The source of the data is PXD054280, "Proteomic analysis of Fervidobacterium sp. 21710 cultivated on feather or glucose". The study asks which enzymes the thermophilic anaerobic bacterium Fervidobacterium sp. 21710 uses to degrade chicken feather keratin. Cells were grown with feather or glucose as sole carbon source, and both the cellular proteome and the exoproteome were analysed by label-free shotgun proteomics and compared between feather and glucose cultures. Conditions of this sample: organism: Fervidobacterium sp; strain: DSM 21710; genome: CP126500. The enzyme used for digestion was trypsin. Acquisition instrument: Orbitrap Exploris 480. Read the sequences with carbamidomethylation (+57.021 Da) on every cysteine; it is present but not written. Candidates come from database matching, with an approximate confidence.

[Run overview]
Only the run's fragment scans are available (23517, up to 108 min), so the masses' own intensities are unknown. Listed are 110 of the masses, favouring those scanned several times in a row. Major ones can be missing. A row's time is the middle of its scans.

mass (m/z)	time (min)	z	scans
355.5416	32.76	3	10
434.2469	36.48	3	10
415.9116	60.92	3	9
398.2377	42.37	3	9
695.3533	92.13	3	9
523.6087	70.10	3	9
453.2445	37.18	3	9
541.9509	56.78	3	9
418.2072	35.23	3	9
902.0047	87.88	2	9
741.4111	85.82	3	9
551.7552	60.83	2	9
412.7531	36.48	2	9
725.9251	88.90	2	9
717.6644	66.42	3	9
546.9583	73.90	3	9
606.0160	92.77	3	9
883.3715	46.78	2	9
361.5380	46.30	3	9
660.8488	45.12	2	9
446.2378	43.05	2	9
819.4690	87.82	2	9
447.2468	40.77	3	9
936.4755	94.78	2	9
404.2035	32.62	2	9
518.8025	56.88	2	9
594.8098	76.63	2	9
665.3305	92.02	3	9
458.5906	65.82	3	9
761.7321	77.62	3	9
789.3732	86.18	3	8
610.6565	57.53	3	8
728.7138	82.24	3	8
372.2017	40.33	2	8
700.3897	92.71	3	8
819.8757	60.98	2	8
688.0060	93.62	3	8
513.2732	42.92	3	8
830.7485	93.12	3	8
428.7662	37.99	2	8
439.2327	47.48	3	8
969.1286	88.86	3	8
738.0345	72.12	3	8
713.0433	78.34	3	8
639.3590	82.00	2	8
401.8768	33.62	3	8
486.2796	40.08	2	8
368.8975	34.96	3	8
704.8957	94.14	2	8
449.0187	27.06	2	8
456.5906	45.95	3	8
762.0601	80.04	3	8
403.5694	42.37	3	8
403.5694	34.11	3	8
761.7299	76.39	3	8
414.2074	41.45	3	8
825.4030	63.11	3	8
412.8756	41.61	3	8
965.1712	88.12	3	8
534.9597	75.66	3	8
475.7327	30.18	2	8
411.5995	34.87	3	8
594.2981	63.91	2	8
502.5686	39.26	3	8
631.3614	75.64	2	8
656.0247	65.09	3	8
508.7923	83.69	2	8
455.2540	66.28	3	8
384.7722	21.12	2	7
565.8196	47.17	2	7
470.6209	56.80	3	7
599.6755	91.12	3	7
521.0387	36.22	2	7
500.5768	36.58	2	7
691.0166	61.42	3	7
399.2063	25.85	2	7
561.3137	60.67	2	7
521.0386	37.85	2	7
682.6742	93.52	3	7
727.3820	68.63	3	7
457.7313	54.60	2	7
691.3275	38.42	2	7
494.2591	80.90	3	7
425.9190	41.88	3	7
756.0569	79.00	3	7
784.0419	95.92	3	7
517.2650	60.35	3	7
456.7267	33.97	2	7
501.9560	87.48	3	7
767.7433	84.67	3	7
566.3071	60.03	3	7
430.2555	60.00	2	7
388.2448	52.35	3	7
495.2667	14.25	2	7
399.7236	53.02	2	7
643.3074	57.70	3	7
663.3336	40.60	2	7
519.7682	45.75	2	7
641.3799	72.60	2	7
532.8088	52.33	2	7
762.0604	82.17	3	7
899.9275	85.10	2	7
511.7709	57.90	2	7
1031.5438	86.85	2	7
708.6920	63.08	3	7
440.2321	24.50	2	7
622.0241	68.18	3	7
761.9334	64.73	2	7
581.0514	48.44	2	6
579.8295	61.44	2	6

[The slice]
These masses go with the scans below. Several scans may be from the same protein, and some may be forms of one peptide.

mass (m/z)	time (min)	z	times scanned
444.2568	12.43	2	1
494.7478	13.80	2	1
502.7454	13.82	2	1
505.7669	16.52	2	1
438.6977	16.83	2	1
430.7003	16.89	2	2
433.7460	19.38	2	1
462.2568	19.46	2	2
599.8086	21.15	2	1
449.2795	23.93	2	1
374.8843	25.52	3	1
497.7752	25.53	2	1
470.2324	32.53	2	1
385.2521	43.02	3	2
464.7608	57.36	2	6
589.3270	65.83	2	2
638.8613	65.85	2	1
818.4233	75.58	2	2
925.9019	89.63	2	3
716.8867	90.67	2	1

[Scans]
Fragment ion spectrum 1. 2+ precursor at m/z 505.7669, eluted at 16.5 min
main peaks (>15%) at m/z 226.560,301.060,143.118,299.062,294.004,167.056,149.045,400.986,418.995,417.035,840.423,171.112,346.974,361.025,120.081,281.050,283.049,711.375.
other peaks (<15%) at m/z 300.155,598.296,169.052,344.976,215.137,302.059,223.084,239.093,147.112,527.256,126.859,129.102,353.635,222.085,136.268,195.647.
Ion assignments: 147.112: y1+ +K, 527.256: y4+ +HNE, 598.296: y5+ +A, 711.375: y6+ +I, 840.423: y7+ +E, 171.112: b2+ +GI, 300.155: b3+ +E, 129.102: y1-H2O+, 143.118: a2+
Plausible peptides:
#1 GIEIAHNEK [high, 99%]

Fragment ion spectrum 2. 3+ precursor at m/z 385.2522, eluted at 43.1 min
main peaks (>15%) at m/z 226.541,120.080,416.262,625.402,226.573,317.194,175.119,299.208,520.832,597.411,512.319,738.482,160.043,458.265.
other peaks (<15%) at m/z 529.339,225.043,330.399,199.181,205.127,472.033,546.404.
Ion assignments: 175.119: y1+ +R, 317.194: y3+ +AA, 416.262: y4+ +V, 529.339: y5+ +I, 520.832: y9++, 512.319: b4+, 625.402: b5+ +I, 738.482: b6+ +I, 199.181: a2+, 597.411: a5+
Plausible peptides:
#1 IIREIIVAAR [high, 99%]

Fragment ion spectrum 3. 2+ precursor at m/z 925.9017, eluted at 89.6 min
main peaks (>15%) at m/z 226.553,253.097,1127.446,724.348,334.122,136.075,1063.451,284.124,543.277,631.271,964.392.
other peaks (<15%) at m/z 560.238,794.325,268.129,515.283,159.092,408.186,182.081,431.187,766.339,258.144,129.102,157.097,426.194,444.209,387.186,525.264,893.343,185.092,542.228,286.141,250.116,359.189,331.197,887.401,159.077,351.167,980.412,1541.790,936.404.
Ion assignments: 182.081: y1+ +Y, 724.348: y7+, 887.401: y8+ +Y, 334.122: b2+ +WM[Oxidation], 893.343: b7+, 964.392: b8+ +A, 1127.446: b9+ +Y, 1063.451: b9-CH4SO+, 258.144: int(TGV), 268.129: int(PST-H2O), 284.124: int(PGE), 286.141: int(PST), 359.189: int(TTGV), 387.186: int(PSTT), 444.209: int(PSTTG), 543.277: int(PSTTGV), 631.271: int(PGEFEA), 136.075: immonium Y, 159.092: immonium W
Plausible peptides:
#1 WM[Oxidation]PGEFEAYPSTTGVY [fairly high, 85%]

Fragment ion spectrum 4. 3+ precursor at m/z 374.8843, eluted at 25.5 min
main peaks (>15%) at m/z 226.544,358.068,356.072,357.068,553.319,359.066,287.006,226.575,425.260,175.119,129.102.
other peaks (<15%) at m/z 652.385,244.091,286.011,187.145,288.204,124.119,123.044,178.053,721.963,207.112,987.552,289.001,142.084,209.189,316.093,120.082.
Ion assignments: 175.119: y1+ +R, 288.204: y2+ +L, 425.260: y3+ +H, 553.319: y4+ +Q, 652.385: y5+ +V
Plausible peptides:
#1 KAGDVVQHLR [high, 99%]

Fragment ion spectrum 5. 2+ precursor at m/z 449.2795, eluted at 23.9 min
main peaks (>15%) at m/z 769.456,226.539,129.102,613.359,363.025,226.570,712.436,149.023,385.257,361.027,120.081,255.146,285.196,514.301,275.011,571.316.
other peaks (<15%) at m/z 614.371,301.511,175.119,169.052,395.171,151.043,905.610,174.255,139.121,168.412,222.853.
Ion assignments: 175.119: y1+ +R, 385.257: y3+ +IP, 514.301: y4+ +E, 613.359: y5+ +V, 712.436: y6+ +V, 769.456: y7+ +G, 285.196: b3+ +KGV, 255.146: y2-NH3+
Plausible peptides:
#1 KGVVEIPR [high, 99%]

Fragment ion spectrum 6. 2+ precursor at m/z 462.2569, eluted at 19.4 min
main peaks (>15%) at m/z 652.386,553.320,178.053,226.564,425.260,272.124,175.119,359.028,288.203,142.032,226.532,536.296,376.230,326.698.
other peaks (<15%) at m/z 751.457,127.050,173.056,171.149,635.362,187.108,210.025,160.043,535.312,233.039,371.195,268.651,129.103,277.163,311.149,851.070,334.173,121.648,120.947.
Compared with scan 4, the neutral mass is about 199.13 Da lighter. Recurring here: that scan's y1+, y2+, y3+, y4+ and y5+.
Ion assignments: 175.119: y1+ +R, 288.203: y2+ +L, 425.260: y3+ +H, 553.320: y4+ +Q, 277.163: y4++, 652.386: y5+ +V, 326.698: y5++, 751.457: y6+ +V, 376.230: y6++, 173.056: b2+ +GD, 272.124: b3+ +V, 371.195: b4+ +V, 535.312: y4-H2O+, 536.296: y4-NH3+, 268.651: y4-NH3++, 635.362: y5-NH3+
Plausible peptides:
#1 GDVVQHLR [high, 99%]

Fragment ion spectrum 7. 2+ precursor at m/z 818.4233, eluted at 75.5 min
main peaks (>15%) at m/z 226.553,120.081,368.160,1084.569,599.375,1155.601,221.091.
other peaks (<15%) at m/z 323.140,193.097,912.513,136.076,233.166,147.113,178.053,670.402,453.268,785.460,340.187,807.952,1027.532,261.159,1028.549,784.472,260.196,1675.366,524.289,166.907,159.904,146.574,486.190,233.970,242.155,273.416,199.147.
Ion assignments: 147.113: y1+ +K, 260.196: y2+ +L, 599.375: y5+ +PEL, 670.402: y6+ +A, 912.513: y9+ +GAN, 1027.532: y10+ +D, 1084.569: y11+ +G, 1155.601: y12+ +A, 221.091: b2+ +GY, 368.160: b3+ +F, 193.097: a2+, 233.166: int(FL-CO), 261.159: int(FL), 340.187: int(PEL), 453.268: int(PELL), 120.081: immonium F, 136.076: immonium Y
Plausible peptides:
#1 GYFLAGDGANAPELLK [high, 99%]

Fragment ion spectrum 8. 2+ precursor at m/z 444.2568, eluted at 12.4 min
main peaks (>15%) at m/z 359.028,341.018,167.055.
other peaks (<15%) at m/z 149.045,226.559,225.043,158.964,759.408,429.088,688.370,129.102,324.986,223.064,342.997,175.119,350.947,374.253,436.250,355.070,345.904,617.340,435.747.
Ion assignments: 175.119: y1+ +R, 374.253: y3+ +AK, 617.340: y5+ +QD, 688.370: y6+ +A, 759.408: y7+ +A, 435.747: p-NH3++, 436.250: p-NH3++ iso1
Plausible peptides:
#1 KAAQDAKR [fairly high, 90%]

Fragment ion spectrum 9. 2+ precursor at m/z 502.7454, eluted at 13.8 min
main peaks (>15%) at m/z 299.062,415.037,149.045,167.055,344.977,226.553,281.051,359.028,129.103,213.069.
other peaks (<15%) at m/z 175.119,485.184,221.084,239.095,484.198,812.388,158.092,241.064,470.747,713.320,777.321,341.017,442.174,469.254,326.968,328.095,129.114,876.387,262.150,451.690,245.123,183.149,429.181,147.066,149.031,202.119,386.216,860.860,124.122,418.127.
Ion assignments: 175.119: y1+ +R, 386.216: y3+ +PN, 777.321: y6+ +EDM[Oxidation], 876.387: y7+ +V, 158.092: y1-NH3+, 469.254: y4-CH4SO+, 713.320: y6-CH4SO+, 812.388: y7-CH4SO+, 470.747: p-CH4SO++, 129.114: immonium R
Plausible peptides:
#1 KVEDM[Oxidation]PNR [medium, 80%]

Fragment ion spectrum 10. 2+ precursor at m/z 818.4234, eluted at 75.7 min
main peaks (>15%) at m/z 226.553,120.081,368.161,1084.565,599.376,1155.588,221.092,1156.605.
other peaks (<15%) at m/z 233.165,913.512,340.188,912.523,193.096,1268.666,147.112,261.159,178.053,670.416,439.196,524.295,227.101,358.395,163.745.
The same precursor as scan 7 and at about the same time. Shared peaks include scan 7's b2+, b3+, y1+, y5+, y6+, y9+, y11+ and y12+.
Ion assignments: 147.112: y1+ +K, 599.376: y5+, 670.416: y6+ +A, 912.523: y9+ +GAN, 1084.565: y11+ +GD, 1155.588: y12+ +A, 1268.666: y13+ +L, 221.092: b2+ +GY, 368.161: b3+ +F, 193.096: a2+, 227.101: int(PE), 233.165: int(FL-CO), 261.159: int(FL), 340.188: int(PEL), 120.081: immonium F
Plausible peptides:
#1 GYFLAGDGANAPELLK [high, 99%]

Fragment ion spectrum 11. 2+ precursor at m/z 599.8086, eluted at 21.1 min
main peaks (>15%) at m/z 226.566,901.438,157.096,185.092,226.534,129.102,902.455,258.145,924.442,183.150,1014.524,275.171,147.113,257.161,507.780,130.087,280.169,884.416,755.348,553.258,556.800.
Ion assignments: 147.113: y1+ +K, 275.171: y2+ +Q, 553.258: y4+ +YD, 901.438: y7+ +GYK, 1014.524: y8+ +I, 185.092: b2+ +SP, 924.442: b8+, 129.102: y1-H2O+, 130.087: y1-NH3+, 257.161: y2-H2O+, 258.145: y2-NH3+, 884.416: y7-NH3+, 280.169: b3-H2O+, 157.096: a2+
Plausible peptides:
#1 SPIGYKYDQK [high, 99%]

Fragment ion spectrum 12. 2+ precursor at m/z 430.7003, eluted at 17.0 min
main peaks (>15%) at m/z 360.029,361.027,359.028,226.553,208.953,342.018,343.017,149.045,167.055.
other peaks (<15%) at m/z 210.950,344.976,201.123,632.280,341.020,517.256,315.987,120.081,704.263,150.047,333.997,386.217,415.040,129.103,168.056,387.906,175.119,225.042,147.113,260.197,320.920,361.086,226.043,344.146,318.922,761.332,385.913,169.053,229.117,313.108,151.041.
Ion assignments: 175.119: y1+ +R, 386.217: y3+ +PN, 517.256: y4+ +M, 632.280: y5+ +D, 761.332: y6+ +E, 229.117: b2+ +VE, 344.146: b3+ +D, 201.123: a2+
Plausible peptides:
#1 VEDMPNR [fairly high, 90%]

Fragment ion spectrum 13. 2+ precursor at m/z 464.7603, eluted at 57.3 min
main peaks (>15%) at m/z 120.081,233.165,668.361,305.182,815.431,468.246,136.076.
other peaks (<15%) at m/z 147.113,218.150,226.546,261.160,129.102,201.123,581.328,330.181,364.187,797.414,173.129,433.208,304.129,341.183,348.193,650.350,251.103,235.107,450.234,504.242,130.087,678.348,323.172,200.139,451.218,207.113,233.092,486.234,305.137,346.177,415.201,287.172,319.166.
Ion assignments: 147.113: y1+ +K, 218.150: y2+ +A, 305.182: y3+ +S, 468.246: y4+ +Y, 581.328: y5+ +L, 668.361: y6+ +S, 815.431: y7+ +F, 261.160: b2+ +LF, 348.193: b3+ +S, 129.102: y1-H2O+, 130.087: y1-NH3+, 200.139: y2-H2O+, 201.123: y2-NH3+, 287.172: y3-H2O+, 450.234: y4-H2O+, 451.218: y4-NH3+, 650.350: y6-H2O+, 797.414: y7-H2O+, 330.181: b3-H2O+, 233.165: a2+, 207.113: int(FS-CO), 233.092: int(YS-H2O), 235.107: int(FS), 251.103: int(YS), 346.177: int(SLY-H2O), 364.187: int(SLY), 120.081: immonium F, 136.076: immonium Y
Plausible peptides:
#1 LFSLYSAK [high, 99%]

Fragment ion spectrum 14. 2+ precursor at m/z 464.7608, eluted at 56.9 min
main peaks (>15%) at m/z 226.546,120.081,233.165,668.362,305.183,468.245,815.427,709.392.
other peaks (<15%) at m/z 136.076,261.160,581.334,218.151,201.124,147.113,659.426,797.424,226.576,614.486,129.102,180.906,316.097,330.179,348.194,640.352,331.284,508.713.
Same precursor as scan 13 and at about the same time. The peaks in common include that scan's b3+, y1+, y2+, y3+, y4+, y5+, y6+ and y7+.
Ion assignments: 147.113: y1+ +K, 218.151: y2+ +A, 305.183: y3+ +S, 468.245: y4+ +Y, 581.334: y5+ +L, 668.362: y6+ +S, 815.427: y7+ +F, 261.160: b2+ +LF, 348.194: b3+ +S, 129.102: y1-H2O+, 201.124: y2-NH3+, 797.424: y7-H2O+, 330.179: b3-H2O+, 233.165: a2+, 120.081: immonium F, 136.076: immonium Y
Plausible peptides:
#1 LFSLYSAK [high, 99%]

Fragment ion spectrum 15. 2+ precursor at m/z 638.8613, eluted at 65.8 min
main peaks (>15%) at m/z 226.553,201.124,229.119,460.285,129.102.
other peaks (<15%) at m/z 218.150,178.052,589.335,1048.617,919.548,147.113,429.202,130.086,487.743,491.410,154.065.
Ion assignments: 147.113: y1+ +K, 218.150: y2+ +A, 460.285: y4+ +IE, 919.548: y8+, 1048.617: y9+ +E, 589.335: y10++ +E, 229.119: b2+ +VE, 429.202: b4+ +EA, 129.102: y1-H2O+, 130.086: y1-NH3+, 201.124: a2+
Plausible peptides:
#1 VEEAIKFIEAK [high, 99%]

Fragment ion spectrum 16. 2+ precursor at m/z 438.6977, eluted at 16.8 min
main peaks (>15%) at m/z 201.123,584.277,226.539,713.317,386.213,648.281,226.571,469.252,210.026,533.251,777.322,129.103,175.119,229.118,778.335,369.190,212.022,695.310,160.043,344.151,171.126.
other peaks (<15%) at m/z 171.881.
Relative to scan 12, the neutral mass is about 15.99 Da heavier. Recurring here: that scan's b2+, b3+, y1+ and y3+. Moved by the same mass: that scan's y4+ to 533.251, y5+ to 648.281, y6+ to 777.322.
Ion assignments: 175.119: y1+ +R, 386.213: y3+ +PN, 533.251: y4+ +M[Oxidation], 648.281: y5+ +D, 777.322: y6+ +E, 229.118: b2+ +VE, 344.151: b3+ +D, 369.190: y3-NH3+, 469.252: y4-CH4SO+, 584.277: y5-CH4SO+, 201.123: a2+
Plausible peptides:
#1 VEDM[Oxidation]PNR [high, 99%]

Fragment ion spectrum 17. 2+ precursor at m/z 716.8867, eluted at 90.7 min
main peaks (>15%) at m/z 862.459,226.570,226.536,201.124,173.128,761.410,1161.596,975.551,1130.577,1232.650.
Ion assignments: 761.410: y7+, 862.459: y8+ +T, 975.551: y9+ +I, 1161.596: y11+ +DA, 1232.650: y12+ +A, 201.124: b2+ +SL, 173.128: a2+
Plausible peptides:
#1 SLADAITSVSEAIR [fairly high, 90%]

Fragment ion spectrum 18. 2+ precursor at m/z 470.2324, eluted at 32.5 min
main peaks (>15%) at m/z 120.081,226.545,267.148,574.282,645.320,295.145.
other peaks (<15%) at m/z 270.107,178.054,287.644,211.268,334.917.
Ion assignments: 574.282: y6+, 287.644: y6++, 645.320: y7+ +A, 295.145: b2+ +FF, 267.148: a2+, 270.107: int(PGD), 120.081: immonium F
Plausible peptides:
#1 FFAPGDSAK [fairly high, 90%]

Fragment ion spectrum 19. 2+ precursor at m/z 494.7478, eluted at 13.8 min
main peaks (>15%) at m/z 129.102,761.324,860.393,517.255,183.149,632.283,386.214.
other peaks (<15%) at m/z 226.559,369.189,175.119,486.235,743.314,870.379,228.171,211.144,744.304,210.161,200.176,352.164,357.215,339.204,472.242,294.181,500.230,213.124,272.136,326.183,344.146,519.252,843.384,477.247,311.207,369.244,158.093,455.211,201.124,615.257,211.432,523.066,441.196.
Relative to scan 12, this peptide measures about 128.09 Da heavier. Recurring here: scan 12's y1+, y3+, y4+, y5+ and y6+. Moved by the same mass: that scan's b2+ to 357.215 (b3+ here), b3+ to 472.242 (b4+ here).
Ion assignments: 175.119: y1+ +R, 386.214: y3+ +PN, 517.255: y4+ +M, 632.283: y5+ +D, 761.324: y6+ +E, 860.393: y7+ +V, 228.171: b2+ +KV, 357.215: b3+ +E, 472.242: b4+ +D, 158.093: y1-NH3+, 272.136: y2-NH3+, 369.189: y3-NH3+, 500.230: y4-NH3+, 615.257: y5-NH3+, 743.314: y6-H2O+, 744.304: y6-NH3+, 210.161: b2-H2O+, 211.144: b2-NH3+, 339.204: b3-H2O+, 455.211: b4-NH3+, 200.176: a2+, 486.235: p-NH3++, 344.146: int(VED)
Plausible peptides:
#1 KVEDMPNR [high, 99%]

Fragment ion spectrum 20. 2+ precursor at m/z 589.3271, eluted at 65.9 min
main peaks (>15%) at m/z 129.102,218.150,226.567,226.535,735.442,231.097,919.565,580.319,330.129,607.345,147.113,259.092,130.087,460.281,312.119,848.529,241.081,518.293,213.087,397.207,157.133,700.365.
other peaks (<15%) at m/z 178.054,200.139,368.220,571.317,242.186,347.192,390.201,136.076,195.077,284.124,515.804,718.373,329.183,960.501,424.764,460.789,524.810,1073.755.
Relative to scan 15, this peptide measures about 99.07 Da lighter. Recurring here: that scan's y1+, y2+, y4+ and y8+. Moved by the same mass: that scan's b4+ to 330.129 (b3+ here).
Ion assignments: 147.113: y1+ +K, 218.150: y2+ +A, 347.192: y3+ +E, 460.281: y4+ +I, 607.345: y5+ +F, 735.442: y6+ +K, 368.220: y6++, 848.529: y7+ +I, 424.764: y7++, 919.565: y8+ +A, 524.810: y9++ +E, 259.092: b2+ +EE, 330.129: b3+ +A, 571.317: b5+ +IK, 718.373: b6+ +F, 960.501: b8+ +IE, 129.102: y1-H2O+, 130.087: y1-NH3+, 200.139: y2-H2O+, 329.183: y3-H2O+, 515.804: y9-H2O++, 241.081: b2-H2O+, 312.119: b3-H2O+, 700.365: b6-H2O+, 231.097: a2+, 580.319: p-H2O++, 242.186: int(IK), 390.201: int(FIE)
Plausible peptides:
#1 EEAIKFIEAK [high, 99%]

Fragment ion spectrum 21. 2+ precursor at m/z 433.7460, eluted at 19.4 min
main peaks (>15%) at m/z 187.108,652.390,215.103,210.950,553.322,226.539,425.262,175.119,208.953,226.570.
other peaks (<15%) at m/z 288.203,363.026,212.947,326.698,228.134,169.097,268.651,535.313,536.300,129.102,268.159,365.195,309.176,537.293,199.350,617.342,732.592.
Against scan 6, the neutral mass is about 57.02 Da lighter. Recurring here: that scan's y1+, y2+, y3+, y4+, y5+ and y5++. Shifted by that mass: that scan's b3+ to 215.103 (b2+ here).
Ion assignments: 175.119: y1+ +R, 288.203: y2+ +L, 425.262: y3+ +H, 553.322: y4+ +Q, 652.390: y5+ +V, 326.698: y5++, 215.103: b2+ +DV, 535.313: y4-H2O+, 268.651: y4-NH3++, 187.108: a2+, 228.134: int(VQ), 365.195: int(VQH)
Plausible peptides:
#1 DVVQHLR [high, 99%]

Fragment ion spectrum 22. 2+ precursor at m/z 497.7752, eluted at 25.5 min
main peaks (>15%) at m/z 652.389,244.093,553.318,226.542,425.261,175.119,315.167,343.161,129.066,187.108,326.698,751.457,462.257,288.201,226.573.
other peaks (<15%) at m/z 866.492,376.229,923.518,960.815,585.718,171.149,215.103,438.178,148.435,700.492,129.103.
Against scan 6, the neutral mass is about 71.04 Da heavier. Shared peaks include that scan's y1+, y2+, y3+, y4+, y5+, y5++, y6+ and y6++. Moved by the same mass: scan 6's b2+ to 244.093 (b3+ here), b3+ to 343.161 (b4+ here).
Ion assignments: 175.119: y1+ +R, 288.201: y2+ +L, 425.261: y3+ +H, 553.318: y4+ +Q, 652.389: y5+ +V, 326.698: y5++, 751.457: y6+ +V, 376.229: y6++, 866.492: y7+ +D, 923.518: y8+ +G, 462.257: y8++, 129.066: b2+ +AG, 244.093: b3+ +D, 343.161: b4+ +V, 315.167: a4+, 187.108: int(DV-CO), 215.103: int(DV)
Plausible peptides:
#1 AGDVVQHLR [high, 99%]

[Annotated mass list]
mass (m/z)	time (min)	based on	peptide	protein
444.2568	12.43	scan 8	KAAQDAKR	Probable transcriptional regulatory protein ENT78_03420 (A0A7V4NG79)
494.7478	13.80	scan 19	KVEDMPNR	EF-hand domain-containing protein (A0A7V4NFN0)
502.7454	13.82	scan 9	KVEDM[Oxidation]PNR (uncertain)	EF-hand domain-containing protein (A0A7V4NFN0), if the peptide is right
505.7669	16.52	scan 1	GIEIAHNEK	ABC transporter substrate-binding protein (A0A7V4KD42)
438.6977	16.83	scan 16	VEDM[Oxidation]PNR	EF-hand domain-containing protein (A0A7V4NFN0)
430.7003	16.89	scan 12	VEDMPNR	EF-hand domain-containing protein (A0A7V4NFN0)
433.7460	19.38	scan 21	DVVQHLR	EF-hand domain-containing protein (A0A7V4NFN0)
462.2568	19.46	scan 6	GDVVQHLR	EF-hand domain-containing protein (A0A7V4NFN0)
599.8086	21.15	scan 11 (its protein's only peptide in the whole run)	SPIGYKYDQK	rpmD (rests on one peptide)
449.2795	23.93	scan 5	KGVVEIPR	Probable transcriptional regulatory protein ENT78_03420 (A0A7V4NG79)
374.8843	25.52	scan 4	KAGDVVQHLR	EF-hand domain-containing protein (A0A7V4NFN0)
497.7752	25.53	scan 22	AGDVVQHLR	EF-hand domain-containing protein (A0A7V4NFN0)
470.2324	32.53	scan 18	FFAPGDSAK	CRISPR-associated protein (A0A172T135)
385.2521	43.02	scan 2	IIREIIVAAR	Probable transcriptional regulatory protein ENT78_03420 (A0A7V4NG79)
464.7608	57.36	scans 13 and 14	LFSLYSAK	EF-hand domain-containing protein (A0A7V4NFN0)
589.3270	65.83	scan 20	EEAIKFIEAK	EF-hand domain-containing protein (A0A7V4NFN0)
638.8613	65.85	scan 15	VEEAIKFIEAK	EF-hand domain-containing protein (A0A7V4NFN0)
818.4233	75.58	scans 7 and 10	GYFLAGDGANAPELLK	ABC transporter substrate-binding protein (A0A7V4KD42)
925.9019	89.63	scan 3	WM[Oxidation]PGEFEAYPSTTGVY	EF-hand domain-containing protein (A0A7V4NFN0)
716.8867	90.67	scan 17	SLADAITSVSEAIR	CRISPR-associated protein (A0A172T135)

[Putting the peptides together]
- Scans 1, 7 and 10: 2 peptides of ABC transporter substrate-binding protein (ENT78_05190, A0A7V4KD42, Fervidobacterium pennivorans). These scans cover residues 47-55 and 239-254 of its 374 residues.
- Scans 2, 5 and 8: 3 peptides of Probable transcriptional regulatory protein ENT78_03420 (ENT78_03420, A0A7V4NG79, Fervidobacterium pennivorans). These scans cover residues 14-21, 28-37 and 137-144 of its 252 residues.
- Scans 3, 4, 6, 12, 13, 14, 15, 16, 19, 20, 21 and 22: 10 peptides of EF-hand domain-containing protein (ENT78_06540, A0A7V4NFN0, Fervidobacterium pennivorans). These scans cover residues 372-387, 390-397, 399-416 and 418-428 of its 439 residues. Scan 9 may belong here too.
- Scans 17 and 18: 2 peptides of CRISPR-associated protein (JM64_00790, A0A172T135, Fervidobacterium pennivorans). These scans cover residues 205-218 and 268-276 of its 531 residues.